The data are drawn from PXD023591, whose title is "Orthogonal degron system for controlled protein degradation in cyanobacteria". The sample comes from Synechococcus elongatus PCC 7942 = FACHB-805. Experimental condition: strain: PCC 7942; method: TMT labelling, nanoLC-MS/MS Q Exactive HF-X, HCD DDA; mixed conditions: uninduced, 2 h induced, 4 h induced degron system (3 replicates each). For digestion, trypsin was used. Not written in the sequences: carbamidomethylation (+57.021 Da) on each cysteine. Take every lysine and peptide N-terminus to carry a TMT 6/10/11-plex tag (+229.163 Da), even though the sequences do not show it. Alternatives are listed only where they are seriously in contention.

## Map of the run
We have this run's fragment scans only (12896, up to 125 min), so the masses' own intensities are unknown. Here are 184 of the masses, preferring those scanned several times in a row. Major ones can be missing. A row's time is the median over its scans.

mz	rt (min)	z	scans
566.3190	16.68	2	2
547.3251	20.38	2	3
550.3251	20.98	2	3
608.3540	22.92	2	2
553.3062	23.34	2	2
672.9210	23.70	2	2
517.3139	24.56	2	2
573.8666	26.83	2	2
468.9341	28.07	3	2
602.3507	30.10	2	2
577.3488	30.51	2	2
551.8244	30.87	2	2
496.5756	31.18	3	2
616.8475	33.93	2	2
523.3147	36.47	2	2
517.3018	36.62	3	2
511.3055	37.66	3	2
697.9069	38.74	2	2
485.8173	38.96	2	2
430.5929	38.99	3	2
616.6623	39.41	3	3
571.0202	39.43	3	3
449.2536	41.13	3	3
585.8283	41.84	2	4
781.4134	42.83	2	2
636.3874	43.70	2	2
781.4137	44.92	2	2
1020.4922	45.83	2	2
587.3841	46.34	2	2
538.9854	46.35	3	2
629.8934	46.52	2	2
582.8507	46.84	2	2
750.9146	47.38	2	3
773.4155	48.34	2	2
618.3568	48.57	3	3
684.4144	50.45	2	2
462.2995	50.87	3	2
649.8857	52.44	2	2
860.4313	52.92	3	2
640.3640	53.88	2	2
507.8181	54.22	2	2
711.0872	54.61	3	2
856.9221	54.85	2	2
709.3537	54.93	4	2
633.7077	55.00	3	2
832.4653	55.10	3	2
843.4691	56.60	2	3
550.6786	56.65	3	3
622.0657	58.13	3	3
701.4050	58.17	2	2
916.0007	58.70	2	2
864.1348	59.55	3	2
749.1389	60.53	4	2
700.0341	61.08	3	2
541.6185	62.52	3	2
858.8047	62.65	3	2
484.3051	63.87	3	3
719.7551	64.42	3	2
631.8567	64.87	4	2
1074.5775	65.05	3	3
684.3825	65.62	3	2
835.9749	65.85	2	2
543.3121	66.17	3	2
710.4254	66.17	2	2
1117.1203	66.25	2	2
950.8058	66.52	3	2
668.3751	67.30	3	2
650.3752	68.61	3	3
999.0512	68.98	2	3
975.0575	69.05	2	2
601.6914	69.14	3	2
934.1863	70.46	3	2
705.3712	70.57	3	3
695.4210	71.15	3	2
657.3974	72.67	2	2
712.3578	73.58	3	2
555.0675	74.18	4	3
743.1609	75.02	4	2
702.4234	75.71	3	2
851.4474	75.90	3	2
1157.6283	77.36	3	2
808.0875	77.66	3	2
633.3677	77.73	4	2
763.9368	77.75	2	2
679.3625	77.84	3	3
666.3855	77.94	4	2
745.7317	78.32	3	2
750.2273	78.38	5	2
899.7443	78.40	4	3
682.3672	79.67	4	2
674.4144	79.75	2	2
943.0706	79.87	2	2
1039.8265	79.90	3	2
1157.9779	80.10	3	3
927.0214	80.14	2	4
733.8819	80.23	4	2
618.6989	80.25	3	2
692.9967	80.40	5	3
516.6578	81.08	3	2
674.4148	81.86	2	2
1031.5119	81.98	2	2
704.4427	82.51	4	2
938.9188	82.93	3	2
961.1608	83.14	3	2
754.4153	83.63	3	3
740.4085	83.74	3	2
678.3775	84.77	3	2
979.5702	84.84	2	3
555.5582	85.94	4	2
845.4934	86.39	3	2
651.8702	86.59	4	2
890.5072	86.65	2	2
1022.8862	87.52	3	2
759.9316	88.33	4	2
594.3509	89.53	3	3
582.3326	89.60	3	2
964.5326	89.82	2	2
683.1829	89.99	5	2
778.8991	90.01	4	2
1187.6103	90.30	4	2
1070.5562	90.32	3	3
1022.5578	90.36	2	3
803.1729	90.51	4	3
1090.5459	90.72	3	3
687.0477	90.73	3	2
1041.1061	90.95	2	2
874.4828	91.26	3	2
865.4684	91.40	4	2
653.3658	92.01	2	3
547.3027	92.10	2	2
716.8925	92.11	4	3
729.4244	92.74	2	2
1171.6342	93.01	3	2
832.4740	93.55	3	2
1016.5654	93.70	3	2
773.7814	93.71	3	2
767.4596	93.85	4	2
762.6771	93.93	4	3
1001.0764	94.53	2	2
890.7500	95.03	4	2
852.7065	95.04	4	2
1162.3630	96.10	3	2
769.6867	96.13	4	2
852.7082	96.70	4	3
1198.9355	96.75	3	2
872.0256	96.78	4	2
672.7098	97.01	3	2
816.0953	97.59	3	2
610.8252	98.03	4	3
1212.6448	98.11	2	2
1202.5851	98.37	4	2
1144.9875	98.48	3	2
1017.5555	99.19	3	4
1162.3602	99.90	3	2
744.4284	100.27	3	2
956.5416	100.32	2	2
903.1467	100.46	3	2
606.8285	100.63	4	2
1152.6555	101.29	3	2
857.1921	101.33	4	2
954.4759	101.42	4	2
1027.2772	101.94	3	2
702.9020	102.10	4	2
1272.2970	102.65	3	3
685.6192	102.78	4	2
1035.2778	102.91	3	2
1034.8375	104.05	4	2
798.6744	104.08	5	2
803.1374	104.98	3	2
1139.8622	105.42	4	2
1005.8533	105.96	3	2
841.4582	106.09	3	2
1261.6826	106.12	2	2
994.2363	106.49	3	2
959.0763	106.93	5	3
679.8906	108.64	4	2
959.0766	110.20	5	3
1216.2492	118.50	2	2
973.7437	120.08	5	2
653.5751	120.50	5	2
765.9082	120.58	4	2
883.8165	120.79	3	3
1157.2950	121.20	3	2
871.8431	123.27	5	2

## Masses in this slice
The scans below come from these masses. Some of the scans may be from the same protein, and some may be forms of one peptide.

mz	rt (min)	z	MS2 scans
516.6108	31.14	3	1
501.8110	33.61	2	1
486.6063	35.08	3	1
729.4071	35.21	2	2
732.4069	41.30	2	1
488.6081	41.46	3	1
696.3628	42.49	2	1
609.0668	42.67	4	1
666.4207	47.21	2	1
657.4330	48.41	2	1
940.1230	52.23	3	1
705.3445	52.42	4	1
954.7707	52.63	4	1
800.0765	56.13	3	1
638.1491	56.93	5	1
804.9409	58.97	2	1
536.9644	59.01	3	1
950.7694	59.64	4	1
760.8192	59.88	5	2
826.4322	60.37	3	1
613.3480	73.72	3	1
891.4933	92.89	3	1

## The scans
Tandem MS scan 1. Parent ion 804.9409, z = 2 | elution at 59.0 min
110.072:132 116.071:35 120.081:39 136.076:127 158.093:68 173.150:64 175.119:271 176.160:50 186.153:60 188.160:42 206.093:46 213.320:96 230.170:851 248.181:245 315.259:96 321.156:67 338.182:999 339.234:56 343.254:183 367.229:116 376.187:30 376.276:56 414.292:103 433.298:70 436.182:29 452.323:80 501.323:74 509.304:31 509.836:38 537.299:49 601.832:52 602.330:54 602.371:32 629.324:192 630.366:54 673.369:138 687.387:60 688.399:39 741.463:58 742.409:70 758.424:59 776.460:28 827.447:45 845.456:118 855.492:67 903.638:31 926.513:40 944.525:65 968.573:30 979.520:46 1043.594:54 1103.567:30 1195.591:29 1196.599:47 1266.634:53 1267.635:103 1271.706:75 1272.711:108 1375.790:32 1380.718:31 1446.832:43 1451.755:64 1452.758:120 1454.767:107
Match: LASEGASVVIDYR
Chance of being right: 0.99
Could also be: none
Protein: 3-oxoacyl-(Acyl-carrier protein) reductase (dhg2, Q8KPV3)
Fragment ions:
* 136.076 = imm(Y)
* 158.093 = y1-NH3
* 175.119 = y1
* 230.170 = whole tag
* 315.259 = a1
* 321.156 = y2-NH3
* 338.182 = y2
* 343.254 = b1
* 414.292 = b2
* 436.182 = y3-NH3
* 501.323 = b3
* 602.371 = a4
* 630.366 = b4
* 687.387 = b5
* 758.424 = b6
* 827.447 = b7-H2O
* 845.456 = b7
* 926.513 = b8-H2O
* 944.525 = b8
* 979.520 = y9
* 1043.594 = b9
* 1195.591 = y11
* 1266.634 = y12
* 1271.706 = b11
* 1272.711 = b11 isotope
Likely interfering peptide: HFDILLAGGQDDLKGK, 3+, precursor 805.47. Ions: y1 376.276, y2 433.298, b3 629.324, b4 742.409, b5 855.492, y4 903.638, b6 968.573, y9 1375.790, y10 1446.832

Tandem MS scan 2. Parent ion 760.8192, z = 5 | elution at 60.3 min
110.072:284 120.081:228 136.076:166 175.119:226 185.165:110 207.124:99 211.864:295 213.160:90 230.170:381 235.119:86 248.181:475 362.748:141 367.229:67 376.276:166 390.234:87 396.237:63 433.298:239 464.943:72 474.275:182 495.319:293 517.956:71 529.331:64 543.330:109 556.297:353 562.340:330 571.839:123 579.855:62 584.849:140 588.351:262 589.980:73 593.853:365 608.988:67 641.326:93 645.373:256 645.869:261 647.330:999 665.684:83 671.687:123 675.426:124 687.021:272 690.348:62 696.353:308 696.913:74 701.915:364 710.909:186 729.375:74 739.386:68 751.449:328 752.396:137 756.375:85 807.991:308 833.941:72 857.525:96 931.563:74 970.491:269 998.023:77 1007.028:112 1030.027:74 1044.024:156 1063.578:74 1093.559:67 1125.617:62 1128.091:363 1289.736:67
Match: HKPTYTPHMDTGDFVIVINADKVTVTGR
Chance of being right: 0.99
Could also be: none
Protein: Large ribosomal subunit protein uL13 (rplM, Q31L33)
Fragment ions:
* 110.072 = imm(H)
* 120.081 = imm(F)
* 136.076 = imm(Y)
* 175.119 = y1
* 185.165 = internal VI-CO
* 207.124 = internal PH-CO
* 213.160 = internal VI
* 230.170 = whole tag
* 235.119 = internal PH
* 362.748 = b2²⁺
* 367.229 = b1
* 396.237 = b6³⁺
* 474.275 = b8³⁺
* 495.319 = y7²⁺
* 517.956 = b9³⁺
* 543.330 = b5²⁺
* 556.297 = b10³⁺
* 584.849 = b6-H2O²⁺
* 588.351 = y9²⁺
* 589.980 = b11³⁺
* 593.853 = b6²⁺
* 608.988 = b12³⁺
* 645.373 = y10²⁺
* 645.869 = y10²⁺ isotope
* 647.330 = b13³⁺
* 696.353 = b14³⁺
* 701.915 = y11²⁺
* 710.909 = b8²⁺
* 729.375 = b15³⁺
* 751.449 = y12²⁺
* 807.991 = y13²⁺
* 833.941 = b10²⁺
* 857.525 = y14²⁺
* 970.491 = b13²⁺
* 1044.024 = b14²⁺
* 1093.559 = b15²⁺
* 1289.736 = y10

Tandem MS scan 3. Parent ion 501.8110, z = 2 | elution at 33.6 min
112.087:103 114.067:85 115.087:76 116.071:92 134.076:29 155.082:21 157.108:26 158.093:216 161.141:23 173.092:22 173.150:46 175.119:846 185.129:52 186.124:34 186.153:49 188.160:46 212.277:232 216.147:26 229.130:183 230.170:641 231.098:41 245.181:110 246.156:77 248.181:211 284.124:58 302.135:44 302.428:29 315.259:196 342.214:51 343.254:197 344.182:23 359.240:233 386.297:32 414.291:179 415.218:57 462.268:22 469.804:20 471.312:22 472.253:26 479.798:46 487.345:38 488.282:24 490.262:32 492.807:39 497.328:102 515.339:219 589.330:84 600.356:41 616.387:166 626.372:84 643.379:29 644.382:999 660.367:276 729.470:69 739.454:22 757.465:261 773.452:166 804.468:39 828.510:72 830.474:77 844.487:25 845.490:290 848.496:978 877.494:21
Match: LATEIAR
Chance of being right: 0.95
Could also be: none
Protein: Large ribosomal subunit protein uL13 (rplM, Q31L33)
Fragment ions:
* 112.087 = imm(R-NH3)
* 155.082 = internal AT-H2O
* 157.108 = y1-H2O
* 158.093 = y1-NH3
* 173.092 = internal AT
* 175.119 = y1
* 185.129 = internal IA
* 229.130 = y2-NH3
* 230.170 = whole tag
* 231.098 = internal TE
* 246.156 = y2
* 284.124 = internal ATE-H2O
* 302.135 = internal ATE
* 315.259 = a1
* 342.214 = y3-NH3
* 343.254 = b1
* 344.182 = internal TEI
* 359.240 = y3
* 386.297 = a2
* 414.291 = b2
* 415.218 = internal ATEI
* 487.345 = a3
* 488.282 = y4
* 492.807 = precursor-H2O²⁺
* 497.328 = b3-H2O
* 515.339 = b3
* 589.330 = y5
* 616.387 = a4
* 626.372 = b4-H2O
* 644.382 = b4
* 660.367 = y6
* 729.470 = a5
* 739.454 = b5-H2O
* 757.465 = b5
* 828.510 = b6

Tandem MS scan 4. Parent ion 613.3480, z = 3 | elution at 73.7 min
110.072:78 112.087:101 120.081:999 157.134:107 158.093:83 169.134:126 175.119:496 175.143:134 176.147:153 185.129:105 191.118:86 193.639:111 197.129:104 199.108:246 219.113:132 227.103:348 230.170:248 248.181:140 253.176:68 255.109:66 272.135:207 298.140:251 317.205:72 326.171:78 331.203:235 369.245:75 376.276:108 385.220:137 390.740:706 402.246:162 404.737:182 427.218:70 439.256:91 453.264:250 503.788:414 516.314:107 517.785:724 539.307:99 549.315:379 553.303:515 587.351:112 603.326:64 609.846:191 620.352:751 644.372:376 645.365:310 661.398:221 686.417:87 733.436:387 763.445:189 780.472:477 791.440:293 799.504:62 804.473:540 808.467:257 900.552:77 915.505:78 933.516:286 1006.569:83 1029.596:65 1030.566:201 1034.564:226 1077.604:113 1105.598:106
Match: RFAGFPEAIAFLNR
Chance of being right: 0.99
Could also be: none
Protein: 4a-hydroxytetrahydrobiopterin dehydratase (Synpcc7942_1636, Q31MQ3)
Fragment ions:
* 112.087 = imm(R-NH3)
* 120.081 = imm(F)
* 157.134 = internal AI-CO
* 158.093 = y1-NH3
* 175.119 = y1
* 185.129 = internal AI
* 191.118 = internal FA-CO
* 193.639 = b1²⁺
* 199.108 = internal PE-CO
* 219.113 = internal FA
* 227.103 = internal PE
* 230.170 = whole tag
* 272.135 = y2-NH3
* 298.140 = internal PEA
* 331.203 = b4²⁺
* 385.220 = y3-NH3
* 402.246 = y3
* 404.737 = b5²⁺
* 453.264 = b6²⁺
* 516.314 = b2-NH3
* 517.785 = b7²⁺
* 549.315 = y4
* 553.303 = b8²⁺
* 587.351 = b3-NH3
* 603.326 = y5-NH3
* 609.846 = b9²⁺
* 620.352 = y5
* 644.372 = b4-NH3
* 645.365 = b10²⁺
* 661.398 = b4
* 733.436 = y6
* 780.472 = a5
* 791.440 = b5-NH3
* 804.473 = y7
* 808.467 = b5
* 915.505 = y8-H2O
* 933.516 = y8
* 1006.569 = a7
* 1030.566 = y9
* 1034.564 = b7
* 1077.604 = a8
* 1105.598 = b8

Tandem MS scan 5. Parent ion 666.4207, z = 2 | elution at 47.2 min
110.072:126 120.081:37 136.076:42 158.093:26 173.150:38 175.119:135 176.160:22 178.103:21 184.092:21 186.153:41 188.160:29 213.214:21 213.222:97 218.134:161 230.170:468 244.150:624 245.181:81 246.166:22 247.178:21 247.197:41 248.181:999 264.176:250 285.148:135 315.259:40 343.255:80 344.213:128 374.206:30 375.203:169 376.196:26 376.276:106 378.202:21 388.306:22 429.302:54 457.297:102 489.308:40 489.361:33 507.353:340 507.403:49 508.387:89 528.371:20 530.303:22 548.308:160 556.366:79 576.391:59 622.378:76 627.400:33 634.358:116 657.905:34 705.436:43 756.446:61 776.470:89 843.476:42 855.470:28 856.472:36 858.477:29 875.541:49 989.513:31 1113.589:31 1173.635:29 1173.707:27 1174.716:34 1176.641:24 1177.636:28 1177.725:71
Match: NLVAESIK
Chance of being right: 0.99
Could also be: none
Protein: 3-oxoacyl-(Acyl-carrier protein) reductase (dhg2, Q8KPV3)
Fragment ions:
* 230.170 = whole tag
* 344.213 = b1
* 376.276 = y1
* 429.302 = a2
* 457.297 = b2
* 489.361 = y2
* 528.371 = a3
* 556.366 = b3
* 576.391 = y3
* 627.400 = b4
* 657.905 = precursor-NH3²⁺
* 705.436 = y4
* 756.446 = b5
* 776.470 = y5
* 843.476 = b6
* 875.541 = y6

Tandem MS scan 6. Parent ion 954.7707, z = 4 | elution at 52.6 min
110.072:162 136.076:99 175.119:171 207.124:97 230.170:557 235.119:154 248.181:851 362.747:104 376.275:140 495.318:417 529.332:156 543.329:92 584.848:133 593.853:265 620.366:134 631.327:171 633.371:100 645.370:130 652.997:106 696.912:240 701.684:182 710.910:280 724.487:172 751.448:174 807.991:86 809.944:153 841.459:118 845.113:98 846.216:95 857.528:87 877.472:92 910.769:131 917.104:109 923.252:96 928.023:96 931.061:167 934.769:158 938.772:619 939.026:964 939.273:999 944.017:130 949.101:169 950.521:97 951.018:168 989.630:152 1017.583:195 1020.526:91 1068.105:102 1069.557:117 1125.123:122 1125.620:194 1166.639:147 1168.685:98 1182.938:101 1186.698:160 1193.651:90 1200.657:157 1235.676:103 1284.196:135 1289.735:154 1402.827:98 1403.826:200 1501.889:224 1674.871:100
Relative to scan 2, this peptide measures about 15.99 Da heavier. Recurring here: that scan's b8²⁺, y1, y7²⁺, y10, y10²⁺, y12²⁺, y13²⁺ and y14²⁺. Shifted by that mass, divided by the ion's charge: scan 2's b14³⁺ to 701.684.
Match: HKPTYTPHM(+15.99)DTGDFVIVINADKVTVTGR
Chance of being right: 0.99
Could also be: none
Protein: Large ribosomal subunit protein uL13 (rplM, Q31L33)
Fragment ions:
* 110.072 = imm(H)
* 136.076 = imm(Y)
* 175.119 = y1
* 230.170 = whole tag
* 362.747 = b2²⁺
* 495.318 = y7²⁺
* 543.329 = b5²⁺
* 584.848 = b6-H2O²⁺
* 593.853 = b6²⁺
* 633.371 = b7-H2O²⁺
* 645.370 = y10²⁺
* 701.684 = b14³⁺
* 710.910 = b8²⁺
* 724.487 = b2
* 751.448 = y12²⁺
* 807.991 = y13²⁺
* 845.113 = y21³⁺
* 857.528 = y14²⁺
* 877.472 = y22³⁺
* 931.061 = y15²⁺
* 938.772 = precursor-CH4SO⁴⁺
* 939.026 = precursor-CH4SO⁴⁺ isotope
* 939.273 = precursor-CH4SO⁴⁺ 2nd isotope
* 950.521 = precursor-NH3⁴⁺
* 989.630 = y7
* 1125.123 = y19²⁺
* 1125.620 = y19²⁺ isotope
* 1168.685 = b6-H2O
* 1186.698 = b6
* 1289.735 = y10
* 1402.827 = y11
* 1501.889 = y12

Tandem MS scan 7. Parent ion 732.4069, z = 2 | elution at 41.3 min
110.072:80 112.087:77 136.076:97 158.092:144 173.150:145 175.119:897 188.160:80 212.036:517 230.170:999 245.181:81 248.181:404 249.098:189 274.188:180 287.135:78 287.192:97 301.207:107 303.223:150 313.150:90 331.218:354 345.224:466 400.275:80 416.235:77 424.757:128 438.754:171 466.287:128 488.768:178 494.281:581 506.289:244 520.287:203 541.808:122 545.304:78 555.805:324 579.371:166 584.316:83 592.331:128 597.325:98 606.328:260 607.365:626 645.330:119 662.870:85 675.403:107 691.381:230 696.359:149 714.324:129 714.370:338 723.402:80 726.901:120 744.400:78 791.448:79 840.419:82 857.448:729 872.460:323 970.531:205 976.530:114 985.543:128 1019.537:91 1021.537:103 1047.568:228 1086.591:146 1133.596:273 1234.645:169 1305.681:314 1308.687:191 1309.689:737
Match: TYLPSQGAIER
Chance of being right: 0.99
Could also be: none
Protein: Large ribosomal subunit protein uL13 (rplM, Q31L33)
Fragment ions:
* 112.087 = imm(R-NH3)
* 136.076 = imm(Y)
* 158.092 = y1-NH3
* 175.119 = y1
* 230.170 = whole tag
* 287.135 = y2-NH3
* 303.223 = a1
* 313.150 = internal PSQ
* 331.218 = b1
* 466.287 = a2
* 494.281 = b2
* 545.304 = y5
* 579.371 = a3
* 607.365 = b3
* 723.402 = precursor-H2O²⁺
* 791.448 = b5
* 840.419 = y8-NH3
* 857.448 = y8
* 970.531 = y9
* 976.530 = b7
* 1047.568 = b8
* 1133.596 = y10
Likely interfering peptide: KECYATIGAVGNAEVR, 3+, precursor 732.73. Ions: y2 274.188, y6 645.330, y7 744.400, y9 872.460, y10 985.543, y11 1086.591

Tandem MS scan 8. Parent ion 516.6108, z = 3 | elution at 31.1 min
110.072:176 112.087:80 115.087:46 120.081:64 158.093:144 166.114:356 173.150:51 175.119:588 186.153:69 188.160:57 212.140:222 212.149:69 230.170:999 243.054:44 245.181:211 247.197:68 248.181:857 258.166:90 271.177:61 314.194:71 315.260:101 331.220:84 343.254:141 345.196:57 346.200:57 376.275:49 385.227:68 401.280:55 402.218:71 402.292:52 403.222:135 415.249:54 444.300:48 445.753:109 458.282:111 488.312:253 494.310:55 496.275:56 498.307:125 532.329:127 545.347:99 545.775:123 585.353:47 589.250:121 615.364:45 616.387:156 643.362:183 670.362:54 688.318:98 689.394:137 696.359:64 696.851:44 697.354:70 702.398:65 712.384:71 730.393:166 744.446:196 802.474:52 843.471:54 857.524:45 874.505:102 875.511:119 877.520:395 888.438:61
Match: LDGQSIVCDRR
Chance of being right: 0.99
Could also be: none
Protein: 4a-hydroxytetrahydrobiopterin dehydratase (Synpcc7942_1636, Q31MQ3)
Fragment ions:
* 112.087 = imm(R-NH3)
* 158.093 = y1-NH3
* 166.114 = y2²⁺
* 175.119 = y1
* 230.170 = whole tag
* 314.194 = y2-NH3
* 315.260 = a1
* 331.220 = y2
* 343.254 = b1
* 458.282 = b2
* 545.775 = y9²⁺
* 589.250 = y4-NH3
* 615.364 = a4
* 643.362 = b4
* 688.318 = y5-NH3
* 702.398 = a5
* 712.384 = b5-H2O
* 730.393 = b5
* 843.471 = b6
* 888.438 = y7-NH3
Likely interfering peptide: ITTAQLR, 2+, precursor 516.32. Ions: b2 444.300, b3 545.347, b4 616.387, y6 689.394, b5 744.446, b6 857.524

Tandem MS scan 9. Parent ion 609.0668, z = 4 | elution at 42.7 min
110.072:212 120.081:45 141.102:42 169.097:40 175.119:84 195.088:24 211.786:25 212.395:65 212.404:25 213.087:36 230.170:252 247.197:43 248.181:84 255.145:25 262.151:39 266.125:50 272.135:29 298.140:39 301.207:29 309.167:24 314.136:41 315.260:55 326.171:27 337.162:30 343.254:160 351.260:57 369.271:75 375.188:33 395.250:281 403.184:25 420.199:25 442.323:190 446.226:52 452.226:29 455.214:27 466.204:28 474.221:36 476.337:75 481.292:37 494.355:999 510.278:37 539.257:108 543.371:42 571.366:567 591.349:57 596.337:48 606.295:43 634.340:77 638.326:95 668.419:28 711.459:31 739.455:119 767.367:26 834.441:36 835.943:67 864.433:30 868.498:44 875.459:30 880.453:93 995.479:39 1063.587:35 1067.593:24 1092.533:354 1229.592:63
Match: LVEPAEAAGHHPDLEVSYNR
Chance of being right: 0.99
Could also be: none
Protein: 4a-hydroxytetrahydrobiopterin dehydratase (Synpcc7942_1636, Q31MQ3)
Fragment ions:
* 110.072 = imm(H)
* 141.102 = internal PA-CO
* 169.097 = internal PA
* 175.119 = y1
* 195.088 = internal GH
* 213.087 = internal PD
* 230.170 = whole tag
* 266.125 = internal AGH
* 272.135 = y2-NH3
* 298.140 = internal EPA
* 315.260 = a1
* 326.171 = internal VEP
* 337.162 = internal AAGH
* 343.254 = b1
* 403.184 = internal AGHH
* 442.323 = b2
* 452.226 = y3
* 455.214 = internal PDLE
* 539.257 = y4
* 543.371 = a3
* 571.366 = b3
* 606.295 = y10-H2O²⁺
* 638.326 = y5
* 668.419 = b4
* 711.459 = a5
* 739.455 = b5
* 767.367 = y6
* 868.498 = b6
* 880.453 = y7
* 995.479 = y8
* 1067.593 = b9
* 1092.533 = y9
* 1229.592 = y10

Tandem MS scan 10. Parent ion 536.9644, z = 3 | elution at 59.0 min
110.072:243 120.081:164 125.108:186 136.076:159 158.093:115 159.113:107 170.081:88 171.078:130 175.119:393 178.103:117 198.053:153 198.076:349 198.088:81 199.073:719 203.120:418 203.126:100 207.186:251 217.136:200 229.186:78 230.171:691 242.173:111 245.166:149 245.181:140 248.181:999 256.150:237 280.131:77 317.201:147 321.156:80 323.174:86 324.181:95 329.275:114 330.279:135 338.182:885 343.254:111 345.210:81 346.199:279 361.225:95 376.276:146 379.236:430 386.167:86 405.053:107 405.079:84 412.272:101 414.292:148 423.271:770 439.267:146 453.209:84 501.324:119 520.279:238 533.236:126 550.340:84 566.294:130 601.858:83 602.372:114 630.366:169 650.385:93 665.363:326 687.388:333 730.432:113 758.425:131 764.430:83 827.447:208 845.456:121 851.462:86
Same neutral mass as scan 1, at another charge and at about the same time. Shared peaks include scan 1's b2, b3, b4, b5, b6, b7, y1 and y2.
Match: LASEGASVVIDYR
Chance of being right: 0.99
Could also be: none
Protein: 3-oxoacyl-(Acyl-carrier protein) reductase (dhg2, Q8KPV3)
Fragment ions:
* 136.076 = imm(Y)
* 158.093 = y1-NH3
* 175.119 = y1
* 230.171 = whole tag
* 321.156 = y2-NH3
* 324.181 = y5-H2O²⁺
* 338.182 = y2
* 343.254 = b1
* 414.292 = b2
* 453.209 = y3
* 501.324 = b3
* 566.294 = y4
* 602.372 = a4
* 630.366 = b4
* 665.363 = y5
* 687.388 = b5
* 730.432 = a6
* 758.425 = b6
* 764.430 = y6
* 827.447 = b7-H2O
* 845.456 = b7
* 851.462 = y7

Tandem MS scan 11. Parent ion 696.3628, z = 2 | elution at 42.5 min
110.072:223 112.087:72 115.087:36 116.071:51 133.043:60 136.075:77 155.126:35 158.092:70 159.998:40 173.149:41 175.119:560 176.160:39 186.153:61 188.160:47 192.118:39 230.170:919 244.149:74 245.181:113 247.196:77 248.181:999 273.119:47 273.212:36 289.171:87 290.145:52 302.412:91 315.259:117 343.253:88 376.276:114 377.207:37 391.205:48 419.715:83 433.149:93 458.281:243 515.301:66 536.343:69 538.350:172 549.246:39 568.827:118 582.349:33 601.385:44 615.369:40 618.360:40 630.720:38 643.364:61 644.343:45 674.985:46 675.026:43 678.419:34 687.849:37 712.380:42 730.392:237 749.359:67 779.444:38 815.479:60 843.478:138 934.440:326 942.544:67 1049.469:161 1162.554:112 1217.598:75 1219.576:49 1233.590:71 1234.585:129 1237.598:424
Compared with scan 8, this peptide measures about 156.10 Da lighter. Recurring here: that scan's b1, b2, b4, b5, b6 and y1.
Match: LDGQSIVCDR
Chance of being right: 0.99
Could also be: none
Protein: 4a-hydroxytetrahydrobiopterin dehydratase (Synpcc7942_1636, Q31MQ3)
Fragment ions:
* 112.087 = imm(R-NH3)
* 133.043 = imm(C(cam))
* 158.092 = y1-NH3
* 175.119 = y1
* 230.170 = whole tag
* 273.119 = y2-NH3
* 290.145 = y2
* 315.259 = a1
* 343.253 = b1
* 433.149 = y3-NH3
* 458.281 = b2
* 515.301 = b3
* 549.246 = y4
* 615.369 = a4
* 643.364 = b4
* 687.849 = precursor-NH3²⁺
* 712.380 = b5-H2O
* 730.392 = b5
* 749.359 = y6
* 815.479 = a6
* 843.478 = b6
* 934.440 = y8
* 942.544 = b7
* 1049.469 = y9
* 1217.598 = b9

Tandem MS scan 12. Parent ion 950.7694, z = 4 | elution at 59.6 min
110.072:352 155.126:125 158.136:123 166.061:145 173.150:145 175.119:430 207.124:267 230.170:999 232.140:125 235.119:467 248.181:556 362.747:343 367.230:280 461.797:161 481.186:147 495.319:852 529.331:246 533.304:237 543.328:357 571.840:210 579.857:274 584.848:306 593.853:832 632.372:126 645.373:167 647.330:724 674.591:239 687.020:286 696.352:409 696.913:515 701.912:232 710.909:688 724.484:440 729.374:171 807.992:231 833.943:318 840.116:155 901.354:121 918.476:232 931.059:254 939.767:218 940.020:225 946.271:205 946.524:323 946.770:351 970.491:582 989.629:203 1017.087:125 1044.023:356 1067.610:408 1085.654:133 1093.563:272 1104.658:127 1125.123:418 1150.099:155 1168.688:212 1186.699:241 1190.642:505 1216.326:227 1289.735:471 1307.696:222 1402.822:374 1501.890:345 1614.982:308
Same neutral mass as scan 2, at another charge. Recurring here: that scan's b15²⁺, b15³⁺, y1, y7²⁺, y10, y10²⁺, y11²⁺ and y13²⁺.
Match: HKPTYTPHMDTGDFVIVINADKVTVTGR
Chance of being right: 0.99
Could also be: none
Protein: Large ribosomal subunit protein uL13 (rplM, Q31L33)
Fragment ions:
* 110.072 = imm(H)
* 175.119 = y1
* 207.124 = internal PH-CO
* 230.170 = whole tag
* 232.140 = y2
* 235.119 = internal PH
* 362.747 = b2²⁺
* 367.230 = b1
* 461.797 = b4²⁺
* 481.186 = internal PHMD
* 495.319 = y7²⁺
* 533.304 = y5
* 543.328 = b5²⁺
* 584.848 = b6-H2O²⁺
* 593.853 = b6²⁺
* 632.372 = y6
* 645.373 = y10²⁺
* 647.330 = b13³⁺
* 696.352 = b14³⁺
* 701.912 = y11²⁺
* 710.909 = b8²⁺
* 724.484 = b2
* 729.374 = b15³⁺
* 807.992 = y13²⁺
* 833.943 = b10²⁺
* 931.059 = y15²⁺
* 946.271 = precursor-H2O⁴⁺
* 946.524 = precursor-NH3⁴⁺
* 946.770 = precursor-NH3⁴⁺ isotope
* 970.491 = b13²⁺
* 989.629 = y7
* 1017.087 = y17²⁺
* 1044.023 = b14²⁺
* 1067.610 = y18²⁺
* 1085.654 = b5
* 1093.563 = b15²⁺
* 1104.658 = y8
* 1125.123 = y19²⁺
* 1150.099 = b16²⁺
* 1168.688 = b6-H2O
* 1186.699 = b6
* 1190.642 = y20²⁺
* 1289.735 = y10
* 1307.696 = y22²⁺
* 1402.822 = y11
* 1501.890 = y12
* 1614.982 = y13

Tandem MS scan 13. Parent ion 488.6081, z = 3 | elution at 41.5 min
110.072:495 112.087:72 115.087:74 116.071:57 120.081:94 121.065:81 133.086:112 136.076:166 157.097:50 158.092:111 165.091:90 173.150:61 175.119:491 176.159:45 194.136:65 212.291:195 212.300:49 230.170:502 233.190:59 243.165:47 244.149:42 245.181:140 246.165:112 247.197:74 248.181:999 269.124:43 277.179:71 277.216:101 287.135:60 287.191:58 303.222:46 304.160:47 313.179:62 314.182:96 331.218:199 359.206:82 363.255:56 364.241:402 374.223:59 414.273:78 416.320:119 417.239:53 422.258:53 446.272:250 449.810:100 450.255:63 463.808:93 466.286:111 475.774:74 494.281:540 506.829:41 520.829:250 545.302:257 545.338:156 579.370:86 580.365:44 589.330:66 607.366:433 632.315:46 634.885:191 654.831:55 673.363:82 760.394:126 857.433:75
Same neutral mass as scan 7, at another charge and at about the same time. Shared peaks include scan 7's b1, b2, b3, y1 and y5.
Match: TYLPSQGAIER
Chance of being right: 0.99
Could also be: none
Protein: Large ribosomal subunit protein uL13 (rplM, Q31L33)
Fragment ions:
* 112.087 = imm(R-NH3)
* 136.076 = imm(Y)
* 158.092 = y1-NH3
* 175.119 = y1
* 230.170 = whole tag
* 287.135 = y2-NH3
* 303.222 = a1
* 304.160 = y2
* 331.218 = b1
* 466.286 = a2
* 494.281 = b2
* 545.302 = y5
* 579.370 = a3
* 607.366 = b3
* 673.363 = y6
* 760.394 = y7

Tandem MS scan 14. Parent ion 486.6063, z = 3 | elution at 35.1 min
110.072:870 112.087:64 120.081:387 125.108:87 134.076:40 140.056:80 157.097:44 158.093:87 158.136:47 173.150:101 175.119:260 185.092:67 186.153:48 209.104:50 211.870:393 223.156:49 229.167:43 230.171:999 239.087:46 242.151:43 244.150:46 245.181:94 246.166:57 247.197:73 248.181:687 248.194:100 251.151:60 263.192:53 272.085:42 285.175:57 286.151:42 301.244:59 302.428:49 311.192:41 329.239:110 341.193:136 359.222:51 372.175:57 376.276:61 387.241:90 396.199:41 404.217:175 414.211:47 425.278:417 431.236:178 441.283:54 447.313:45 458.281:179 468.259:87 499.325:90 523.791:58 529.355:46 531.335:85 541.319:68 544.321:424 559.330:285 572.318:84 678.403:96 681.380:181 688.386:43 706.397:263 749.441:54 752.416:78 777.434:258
Match: VETFAHLQQR
Chance of being right: 0.99
Could also be: none
Protein: Large ribosomal subunit protein uL13 (rplM, Q31L33)
Fragment ions:
* 110.072 = imm(H)
* 112.087 = imm(R-NH3)
* 120.081 = imm(F)
* 158.093 = y1-NH3
* 175.119 = y1
* 209.104 = internal AH
* 223.156 = internal HL-CO
* 230.171 = whole tag
* 242.151 = internal LQ
* 251.151 = internal HL
* 286.151 = y2-NH3
* 301.244 = a1
* 329.239 = b1
* 341.193 = y5²⁺
* 414.211 = y3-NH3
* 431.236 = y3
* 458.281 = b2
* 531.335 = a3
* 541.319 = b3-H2O
* 544.321 = y4
* 559.330 = b3
* 678.403 = a4
* 681.380 = y5
* 688.386 = b4-H2O
* 706.397 = b4
* 749.441 = a5
* 752.416 = y6
* 777.434 = b5

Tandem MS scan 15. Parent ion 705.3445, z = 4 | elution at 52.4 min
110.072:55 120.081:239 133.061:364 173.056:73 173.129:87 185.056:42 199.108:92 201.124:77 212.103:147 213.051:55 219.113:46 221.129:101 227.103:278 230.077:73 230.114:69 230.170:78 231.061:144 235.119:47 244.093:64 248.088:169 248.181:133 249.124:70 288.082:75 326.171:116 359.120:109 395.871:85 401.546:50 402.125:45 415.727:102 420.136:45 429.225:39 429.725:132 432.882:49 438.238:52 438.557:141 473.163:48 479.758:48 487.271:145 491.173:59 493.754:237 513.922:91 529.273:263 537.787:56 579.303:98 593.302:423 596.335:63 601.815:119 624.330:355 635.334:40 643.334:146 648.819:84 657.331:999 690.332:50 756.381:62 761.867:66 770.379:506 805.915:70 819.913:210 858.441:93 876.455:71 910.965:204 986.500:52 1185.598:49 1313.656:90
Match: GAEHPHQAQQPEVLSIQTFAGDDN
Chance of being right: 0.99
Could also be: none
Protein: Large ribosomal subunit protein uL13 (rplM, Q31L33)
Fragment ions:
* 110.072 = imm(H)
* 120.081 = imm(F)
* 133.061 = y1
* 173.056 = internal GD
* 173.129 = internal LS-CO
* 199.108 = internal PE-CO
* 201.124 = internal LS
* 212.103 = internal QT-H2O
* 219.113 = internal FA
* 221.129 = internal TF-CO
* 227.103 = internal PE
* 230.077 = y2-H2O
* 230.114 = internal QT
* 230.170 = whole tag
* 231.061 = y2-NH3
* 235.119 = internal HP
* 244.093 = internal AGD
* 248.088 = y2
* 249.124 = internal TF
* 288.082 = internal GDD
* 326.171 = internal PEV
* 359.120 = internal AGDD
* 395.871 = b9³⁺
* 402.125 = y4-H2O
* 420.136 = y4
* 429.725 = b6²⁺
* 438.557 = b10³⁺
* 473.163 = y5-H2O
* 487.271 = b3
* 491.173 = y5
* 493.754 = b7²⁺
* 513.922 = b12³⁺
* 529.273 = b8²⁺
* 593.302 = b9²⁺
* 596.335 = a4
* 624.330 = b4
* 648.819 = b10-NH3²⁺
* 657.331 = b10²⁺
* 690.332 = internal PHQAQQ
* 761.867 = b12-NH3²⁺
* 770.379 = b12²⁺
* 819.913 = b13²⁺
* 858.441 = b6
* 876.455 = b14²⁺
* 910.965 = b15-H2O²⁺
* 986.500 = b7
* 1185.598 = b9
* 1313.656 = b10

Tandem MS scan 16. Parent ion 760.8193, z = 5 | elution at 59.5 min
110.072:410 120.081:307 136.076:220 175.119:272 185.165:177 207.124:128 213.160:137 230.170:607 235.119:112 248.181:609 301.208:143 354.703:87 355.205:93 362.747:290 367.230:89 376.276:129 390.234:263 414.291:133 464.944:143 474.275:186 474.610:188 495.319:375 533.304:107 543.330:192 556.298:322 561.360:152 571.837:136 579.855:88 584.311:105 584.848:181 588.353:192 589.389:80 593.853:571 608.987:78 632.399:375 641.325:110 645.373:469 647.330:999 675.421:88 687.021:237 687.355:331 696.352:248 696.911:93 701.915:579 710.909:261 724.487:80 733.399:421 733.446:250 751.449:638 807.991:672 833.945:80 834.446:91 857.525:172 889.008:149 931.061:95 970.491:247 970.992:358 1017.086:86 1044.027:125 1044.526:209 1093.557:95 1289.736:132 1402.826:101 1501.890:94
Same precursor as scan 2. Recurring here: that scan's y7²⁺, y9²⁺, y10, y10²⁺, y11²⁺, y12²⁺, y13²⁺ and y14²⁺.
Match: HKPTYTPHMDTGDFVIVINADKVTVTGR
Chance of being right: 0.99
Could also be: none
Protein: Large ribosomal subunit protein uL13 (rplM, Q31L33)
Fragment ions:
* 110.072 = imm(H)
* 120.081 = imm(F)
* 136.076 = imm(Y)
* 175.119 = y1
* 185.165 = internal VI-CO
* 207.124 = internal PH-CO
* 213.160 = internal VI
* 230.170 = whole tag
* 235.119 = internal PH
* 362.747 = b2²⁺
* 367.230 = b1
* 474.275 = b8³⁺
* 474.610 = b8³⁺ isotope
* 495.319 = y7²⁺
* 533.304 = y5
* 543.330 = b5²⁺
* 556.298 = b10³⁺
* 584.848 = b6-H2O²⁺
* 588.353 = y9²⁺
* 593.853 = b6²⁺
* 608.987 = b12³⁺
* 645.373 = y10²⁺
* 647.330 = b13³⁺
* 696.352 = b14³⁺
* 701.915 = y11²⁺
* 710.909 = b8²⁺
* 724.487 = b2
* 751.449 = y12²⁺
* 807.991 = y13²⁺
* 833.945 = b10²⁺
* 834.446 = b10²⁺ isotope
* 857.525 = y14²⁺
* 931.061 = y15²⁺
* 970.491 = b13²⁺
* 970.992 = b13²⁺ isotope
* 1017.086 = y17²⁺
* 1044.027 = b14²⁺
* 1044.526 = b14²⁺ isotope
* 1093.557 = b15²⁺
* 1289.736 = y10
* 1402.826 = y11
* 1501.890 = y12

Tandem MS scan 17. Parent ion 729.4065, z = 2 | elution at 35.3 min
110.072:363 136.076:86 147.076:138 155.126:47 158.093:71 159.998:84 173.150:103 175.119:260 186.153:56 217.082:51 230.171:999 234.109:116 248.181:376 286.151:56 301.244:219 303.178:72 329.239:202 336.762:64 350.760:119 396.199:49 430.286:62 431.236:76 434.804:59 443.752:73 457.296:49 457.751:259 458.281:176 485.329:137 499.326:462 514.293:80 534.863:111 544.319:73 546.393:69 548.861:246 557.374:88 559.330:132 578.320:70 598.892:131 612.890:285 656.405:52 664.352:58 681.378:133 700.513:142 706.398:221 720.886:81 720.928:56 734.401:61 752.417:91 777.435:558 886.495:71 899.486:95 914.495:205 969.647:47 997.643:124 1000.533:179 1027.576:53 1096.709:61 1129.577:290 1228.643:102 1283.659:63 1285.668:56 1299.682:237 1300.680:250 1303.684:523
The same neutral mass as scan 14, in a different charge state and at about the same time. Recurring here: scan 14's b3, b4, b5, y1, y3, y4, y5 and y6.
Match: VETFAHLQQR
Chance of being right: 0.99
Could also be: none
Protein: Large ribosomal subunit protein uL13 (rplM, Q31L33)
Fragment ions:
* 110.072 = imm(H)
* 158.093 = y1-NH3
* 175.119 = y1
* 230.171 = whole tag
* 286.151 = y2-NH3
* 301.244 = a1
* 303.178 = y2
* 329.239 = b1
* 430.286 = a2
* 431.236 = y3
* 457.751 = b6²⁺
* 458.281 = b2
* 514.293 = b7²⁺
* 544.319 = y4
* 559.330 = b3
* 578.320 = b8²⁺
* 664.352 = y5-NH3
* 681.378 = y5
* 706.398 = b4
* 752.417 = y6
* 777.435 = b5
* 886.495 = a6
* 899.486 = y7
* 914.495 = b6
* 1000.533 = y8
* 1027.576 = b7
* 1129.577 = y9

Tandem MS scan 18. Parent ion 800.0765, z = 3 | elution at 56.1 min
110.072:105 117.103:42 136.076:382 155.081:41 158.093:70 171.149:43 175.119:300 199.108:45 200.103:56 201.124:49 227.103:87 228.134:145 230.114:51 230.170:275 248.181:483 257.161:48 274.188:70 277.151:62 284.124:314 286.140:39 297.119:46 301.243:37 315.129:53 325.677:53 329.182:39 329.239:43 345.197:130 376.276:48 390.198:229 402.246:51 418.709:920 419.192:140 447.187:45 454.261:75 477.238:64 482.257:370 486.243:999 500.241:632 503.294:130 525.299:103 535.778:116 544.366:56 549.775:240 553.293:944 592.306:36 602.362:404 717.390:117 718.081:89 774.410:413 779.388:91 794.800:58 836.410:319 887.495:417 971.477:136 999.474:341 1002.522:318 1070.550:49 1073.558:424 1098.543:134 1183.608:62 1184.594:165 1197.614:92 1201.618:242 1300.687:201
Match: DHAPEGYVVQADLGDVTQVR
Chance of being right: 0.99
Could also be: none
Protein: 3-oxoacyl-(Acyl-carrier protein) reductase (dhg2, Q8KPV3)
Fragment ions:
* 110.072 = imm(H)
* 136.076 = imm(Y)
* 158.093 = y1-NH3
* 175.119 = y1
* 199.108 = internal PE-CO
* 200.103 = internal QA
* 201.124 = internal VT
* 227.103 = internal PE
* 228.134 = internal VQ
* 230.114 = internal TQ
* 230.170 = whole tag
* 257.161 = y2-NH3
* 274.188 = y2
* 277.151 = b3²⁺
* 284.124 = internal PEG
* 286.140 = internal DLG
* 315.129 = internal QAD
* 325.677 = b4²⁺
* 329.182 = internal VTQ
* 345.197 = b1
* 390.198 = b5²⁺
* 402.246 = y3
* 418.709 = b6²⁺
* 447.187 = internal PEGY
* 454.261 = a2
* 482.257 = b2
* 500.241 = b7²⁺
* 503.294 = y4
* 525.299 = a3
* 549.775 = b8²⁺
* 553.293 = b3
* 592.306 = y11-H2O²⁺
* 602.362 = y5
* 717.390 = y6
* 774.410 = y7
* 779.388 = b5
* 836.410 = b6
* 887.495 = y8
* 971.477 = a7
* 999.474 = b7
* 1002.522 = y9
* 1070.550 = a8
* 1073.558 = y10
* 1098.543 = b8
* 1183.608 = y11-H2O
* 1184.594 = y11-NH3
* 1197.614 = b9
* 1201.618 = y11
* 1300.687 = y12

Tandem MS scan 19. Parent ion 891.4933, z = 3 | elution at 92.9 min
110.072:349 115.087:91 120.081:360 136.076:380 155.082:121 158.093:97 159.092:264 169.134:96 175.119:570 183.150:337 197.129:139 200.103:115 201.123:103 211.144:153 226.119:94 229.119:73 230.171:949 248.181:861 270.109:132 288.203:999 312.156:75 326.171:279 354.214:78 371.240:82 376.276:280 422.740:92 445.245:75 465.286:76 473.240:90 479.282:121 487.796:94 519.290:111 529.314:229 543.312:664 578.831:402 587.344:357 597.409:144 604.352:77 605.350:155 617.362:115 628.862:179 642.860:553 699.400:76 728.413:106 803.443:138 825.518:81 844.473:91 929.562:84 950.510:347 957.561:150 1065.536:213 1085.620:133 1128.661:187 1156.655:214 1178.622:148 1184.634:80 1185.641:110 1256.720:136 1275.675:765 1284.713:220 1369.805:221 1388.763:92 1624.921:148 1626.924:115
Match: RVEETLQAQLPLDFWTIDLR
Chance of being right: 0.99
Could also be: none
Protein: tRNA modification GTPase MnmE (mnmE, Q8KPU2)
Fragment ions:
* 120.081 = imm(F)
* 158.093 = y1-NH3
* 159.092 = imm(W)
* 175.119 = y1
* 183.150 = internal LP-CO
* 200.103 = internal QA
* 201.123 = internal VE-CO
* 211.144 = internal LP
* 229.119 = internal VE
* 230.171 = whole tag
* 288.203 = y2
* 326.171 = internal PLD
* 422.740 = b5²⁺
* 473.240 = internal PLDF
* 479.282 = b6²⁺
* 543.312 = b7²⁺
* 578.831 = b8²⁺
* 617.362 = y5
* 642.860 = b9²⁺
* 699.400 = b10²⁺
* 803.443 = y6
* 844.473 = b5
* 929.562 = a6
* 950.510 = y7
* 957.561 = b6
* 1065.536 = y8
* 1085.620 = b7
* 1128.661 = a8
* 1156.655 = b8
* 1178.622 = y9
* 1184.634 = b18-NH3²⁺
* 1256.720 = a9
* 1275.675 = y10
* 1284.713 = b9
* 1388.763 = y11

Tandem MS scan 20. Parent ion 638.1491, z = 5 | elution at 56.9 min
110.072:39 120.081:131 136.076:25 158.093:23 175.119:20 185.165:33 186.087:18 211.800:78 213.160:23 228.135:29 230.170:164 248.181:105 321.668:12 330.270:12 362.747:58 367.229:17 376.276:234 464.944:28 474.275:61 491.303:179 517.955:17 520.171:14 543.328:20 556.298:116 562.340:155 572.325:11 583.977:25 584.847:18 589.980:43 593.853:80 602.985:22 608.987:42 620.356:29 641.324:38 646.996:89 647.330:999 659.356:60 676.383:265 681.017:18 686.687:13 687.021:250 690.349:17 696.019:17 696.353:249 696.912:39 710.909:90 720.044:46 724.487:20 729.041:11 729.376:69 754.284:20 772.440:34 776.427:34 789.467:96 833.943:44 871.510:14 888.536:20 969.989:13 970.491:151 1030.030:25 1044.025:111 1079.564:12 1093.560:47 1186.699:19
Compared with scan 12, this peptide measures about 613.34 Da lighter. The peaks in common include scan 12's b8²⁺, b10²⁺, b13²⁺, b13³⁺, b14²⁺, b14³⁺, b15²⁺ and b15³⁺. Shifted by that mass: that scan's y10 to 676.383 (y4 here), y11 to 789.467 (y5 here), y12 to 888.536 (y6 here).
Match: HKPTYTPHMDTGDFVIVINADK
Chance of being right: 0.99
Could also be: none
Protein: Large ribosomal subunit protein uL13 (rplM, Q31L33)
Fragment ions:
* 110.072 = imm(H)
* 120.081 = imm(F)
* 136.076 = imm(Y)
* 158.093 = internal NA-CO
* 185.165 = internal VI-CO
* 186.087 = internal NA
* 213.160 = internal VI
* 228.135 = internal IN
* 230.170 = whole tag
* 362.747 = b2²⁺
* 367.229 = b1
* 376.276 = y1
* 474.275 = b8³⁺
* 491.303 = y2
* 517.955 = b9³⁺
* 543.328 = b5²⁺
* 556.298 = b10³⁺
* 562.340 = y3
* 584.847 = b6-H2O²⁺
* 589.980 = b11³⁺
* 593.853 = b6²⁺
* 608.987 = b12³⁺
* 647.330 = b13³⁺
* 659.356 = y4-NH3
* 676.383 = y4
* 696.353 = b14³⁺
* 710.909 = b8²⁺
* 724.487 = b2
* 729.376 = b15³⁺
* 772.440 = y5-NH3
* 776.427 = b9²⁺
* 789.467 = y5
* 833.943 = b10²⁺
* 871.510 = y6-NH3
* 888.536 = y6
* 970.491 = b13²⁺
* 1044.025 = b14²⁺
* 1093.560 = b15²⁺
* 1186.699 = b6

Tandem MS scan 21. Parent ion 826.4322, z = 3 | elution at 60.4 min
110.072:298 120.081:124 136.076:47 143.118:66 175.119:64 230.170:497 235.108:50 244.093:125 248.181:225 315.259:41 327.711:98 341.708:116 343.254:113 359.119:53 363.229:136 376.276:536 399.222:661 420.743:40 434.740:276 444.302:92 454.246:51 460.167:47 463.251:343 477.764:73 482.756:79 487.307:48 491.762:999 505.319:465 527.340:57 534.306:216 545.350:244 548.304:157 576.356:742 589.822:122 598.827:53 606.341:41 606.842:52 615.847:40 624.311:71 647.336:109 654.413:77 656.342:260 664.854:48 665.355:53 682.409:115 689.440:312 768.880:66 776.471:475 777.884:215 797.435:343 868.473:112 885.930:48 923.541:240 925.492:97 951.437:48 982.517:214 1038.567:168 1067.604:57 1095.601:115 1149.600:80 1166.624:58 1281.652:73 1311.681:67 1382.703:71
Match: LTTHDAGGLTDQDFSLAEK
Chance of being right: 0.99
Could also be: none
Protein: 4a-hydroxytetrahydrobiopterin dehydratase (Synpcc7942_1636, Q31MQ3)
Fragment ions:
* 110.072 = imm(H)
* 120.081 = imm(F)
* 230.170 = whole tag
* 235.108 = internal FS
* 244.093 = internal DQ
* 315.259 = a1
* 341.708 = b4²⁺
* 343.254 = b1
* 359.119 = internal DQD
* 376.276 = y1
* 399.222 = b5²⁺
* 434.740 = b6²⁺
* 444.302 = b2
* 454.246 = b7-H2O²⁺
* 460.167 = internal TDQD
* 463.251 = b7²⁺
* 482.756 = b8-H2O²⁺
* 487.307 = y2-H2O
* 491.762 = b8²⁺
* 505.319 = y2
* 527.340 = b3-H2O
* 545.350 = b3
* 548.304 = b9²⁺
* 576.356 = y3
* 589.822 = b10-H2O²⁺
* 598.827 = b10²⁺
* 647.336 = b11-H2O²⁺
* 654.413 = a4
* 656.342 = b11²⁺
* 682.409 = b4
* 689.440 = y4
* 768.880 = b13-H2O²⁺
* 776.471 = y5
* 777.884 = b13²⁺
* 797.435 = b5
* 868.473 = b6
* 885.930 = b15-H2O²⁺
* 923.541 = y6
* 925.492 = b7
* 982.517 = b8
* 1038.567 = y7
* 1067.604 = a9
* 1095.601 = b9
* 1149.600 = y8-NH3
* 1166.624 = y8
* 1281.652 = y9
* 1311.681 = b11
* 1382.703 = y10

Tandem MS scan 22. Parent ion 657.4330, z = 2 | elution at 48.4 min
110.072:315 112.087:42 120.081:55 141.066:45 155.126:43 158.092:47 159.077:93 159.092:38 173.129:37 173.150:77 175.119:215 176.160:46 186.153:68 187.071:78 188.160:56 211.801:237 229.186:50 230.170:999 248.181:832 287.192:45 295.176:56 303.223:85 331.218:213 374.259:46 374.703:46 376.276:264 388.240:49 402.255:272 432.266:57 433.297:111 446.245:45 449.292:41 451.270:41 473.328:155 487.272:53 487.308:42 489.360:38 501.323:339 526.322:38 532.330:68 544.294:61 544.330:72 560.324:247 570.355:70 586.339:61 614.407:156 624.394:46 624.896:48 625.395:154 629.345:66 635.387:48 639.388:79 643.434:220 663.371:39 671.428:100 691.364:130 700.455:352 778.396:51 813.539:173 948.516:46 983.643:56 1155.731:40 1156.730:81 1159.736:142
Match: TAVIGPGLK
Chance of being right: 0.99
Could also be: none
Protein: Large-conductance mechanosensitive channel (mscL, Q31LP8)
Fragment ions:
* 230.170 = whole tag
* 303.223 = a1
* 331.218 = b1
* 374.259 = a2
* 376.276 = y1
* 402.255 = b2
* 473.328 = a3
* 489.360 = y2
* 501.323 = b3
* 614.407 = b4
* 643.434 = y4
* 671.428 = b5
* 700.455 = y5
* 813.539 = y6
* 983.643 = y8

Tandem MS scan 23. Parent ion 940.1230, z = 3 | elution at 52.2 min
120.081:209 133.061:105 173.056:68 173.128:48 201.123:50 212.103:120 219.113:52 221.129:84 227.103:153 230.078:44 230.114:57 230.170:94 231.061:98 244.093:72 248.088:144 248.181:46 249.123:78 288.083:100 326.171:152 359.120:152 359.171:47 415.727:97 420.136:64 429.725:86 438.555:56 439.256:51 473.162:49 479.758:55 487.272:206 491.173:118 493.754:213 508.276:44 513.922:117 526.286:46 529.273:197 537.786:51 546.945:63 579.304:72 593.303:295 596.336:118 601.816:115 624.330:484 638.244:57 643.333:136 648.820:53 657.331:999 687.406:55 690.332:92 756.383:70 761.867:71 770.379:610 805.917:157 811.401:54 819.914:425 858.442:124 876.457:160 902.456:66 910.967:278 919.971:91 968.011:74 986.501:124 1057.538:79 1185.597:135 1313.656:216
The same neutral mass as scan 15, in a different charge state and at about the same time. The peaks in common include scan 15's b10²⁺, b12²⁺, b13²⁺, b14²⁺, y1, y2, y4 and y5.
Match: GAEHPHQAQQPEVLSIQTFAGDDN
Chance of being right: 0.99
Could also be: none
Protein: Large ribosomal subunit protein uL13 (rplM, Q31L33)
Fragment ions:
* 120.081 = imm(F)
* 133.061 = y1
* 173.056 = internal GD
* 173.128 = internal LS-CO
* 201.123 = internal LS
* 212.103 = internal QT-H2O
* 219.113 = internal FA
* 221.129 = internal TF-CO
* 227.103 = internal PE
* 230.078 = y2-H2O
* 230.114 = internal QT
* 230.170 = whole tag
* 231.061 = y2-NH3
* 244.093 = internal AGD
* 248.088 = y2
* 249.123 = internal TF
* 288.083 = internal GDD
* 326.171 = internal PEV
* 359.120 = internal AGDD
* 420.136 = y4
* 429.725 = b6²⁺
* 439.256 = internal PEVL
* 473.162 = y5-H2O
* 487.272 = b3
* 491.173 = y5
* 493.754 = b7²⁺
* 526.286 = internal PEVLS
* 529.273 = b8²⁺
* 593.303 = b9²⁺
* 596.336 = a4
* 624.330 = b4
* 638.244 = y6
* 648.820 = b10-NH3²⁺
* 657.331 = b10²⁺
* 690.332 = internal PHQAQQ
* 761.867 = b12-NH3²⁺
* 770.379 = b12²⁺
* 811.401 = b13-NH3²⁺
* 819.914 = b13²⁺
* 858.442 = b6
* 876.457 = b14²⁺
* 910.967 = b15-H2O²⁺
* 919.971 = b15²⁺
* 986.501 = b7
* 1057.538 = b8
* 1185.597 = b9
* 1313.656 = b10

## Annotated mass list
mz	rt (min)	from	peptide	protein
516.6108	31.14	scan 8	LDGQSIVCDRR	4a-hydroxytetrahydrobiopterin dehydratase (Q31MQ3)
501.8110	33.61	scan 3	LATEIAR	rplM
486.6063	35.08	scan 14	VETFAHLQQR	rplM
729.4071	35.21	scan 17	VETFAHLQQR	rplM
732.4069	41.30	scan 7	TYLPSQGAIER	rplM
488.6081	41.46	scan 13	TYLPSQGAIER	rplM
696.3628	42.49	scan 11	LDGQSIVCDR	4a-hydroxytetrahydrobiopterin dehydratase (Q31MQ3)
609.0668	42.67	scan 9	LVEPAEAAGHHPDLEVSYNR	4a-hydroxytetrahydrobiopterin dehydratase (Q31MQ3)
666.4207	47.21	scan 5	NLVAESIK	dhg2
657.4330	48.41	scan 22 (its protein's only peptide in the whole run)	TAVIGPGLK	mscL (rests on one peptide)
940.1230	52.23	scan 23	GAEHPHQAQQPEVLSIQTFAGDDN	rplM
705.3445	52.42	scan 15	GAEHPHQAQQPEVLSIQTFAGDDN	rplM
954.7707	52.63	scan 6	HKPTYTPHM(+15.99)DTGDFVIVINADKVTVTGR	rplM
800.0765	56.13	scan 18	DHAPEGYVVQADLGDVTQVR	dhg2
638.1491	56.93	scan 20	HKPTYTPHMDTGDFVIVINADK	rplM
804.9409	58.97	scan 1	LASEGASVVIDYR	dhg2
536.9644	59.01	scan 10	LASEGASVVIDYR	dhg2
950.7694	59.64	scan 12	HKPTYTPHMDTGDFVIVINADKVTVTGR	rplM
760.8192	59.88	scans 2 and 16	HKPTYTPHMDTGDFVIVINADKVTVTGR	rplM
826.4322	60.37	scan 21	LTTHDAGGLTDQDFSLAEK	4a-hydroxytetrahydrobiopterin dehydratase (Q31MQ3)
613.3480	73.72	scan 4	RFAGFPEAIAFLNR	4a-hydroxytetrahydrobiopterin dehydratase (Q31MQ3)
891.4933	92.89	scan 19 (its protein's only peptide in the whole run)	RVEETLQAQLPLDFWTIDLR	mnmE (rests on one peptide)

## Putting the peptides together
- Scans 1, 5, 10 and 18: 3 peptides of 3-oxoacyl-(Acyl-carrier protein) reductase (dhg2, Q8KPV3). These scans cover residues 26-38 and 63-90 of its 266 residues.
- Scans 2, 3, 6, 7, 12, 13, 14, 15, 16, 17, 20 and 23: 6 peptides of Large ribosomal subunit protein uL13 (rplM, Q31L33). These scans cover residues 4-14, 29-35, 41-68, 87-96 and 128-151 of its 151 residues.
- Scans 4, 8, 9, 11 and 21: 5 peptides of 4a-hydroxytetrahydrobiopterin dehydratase (Synpcc7942_1636, Q31MQ3). These scans cover residues 65-108 and 113-131 of its 135 residues.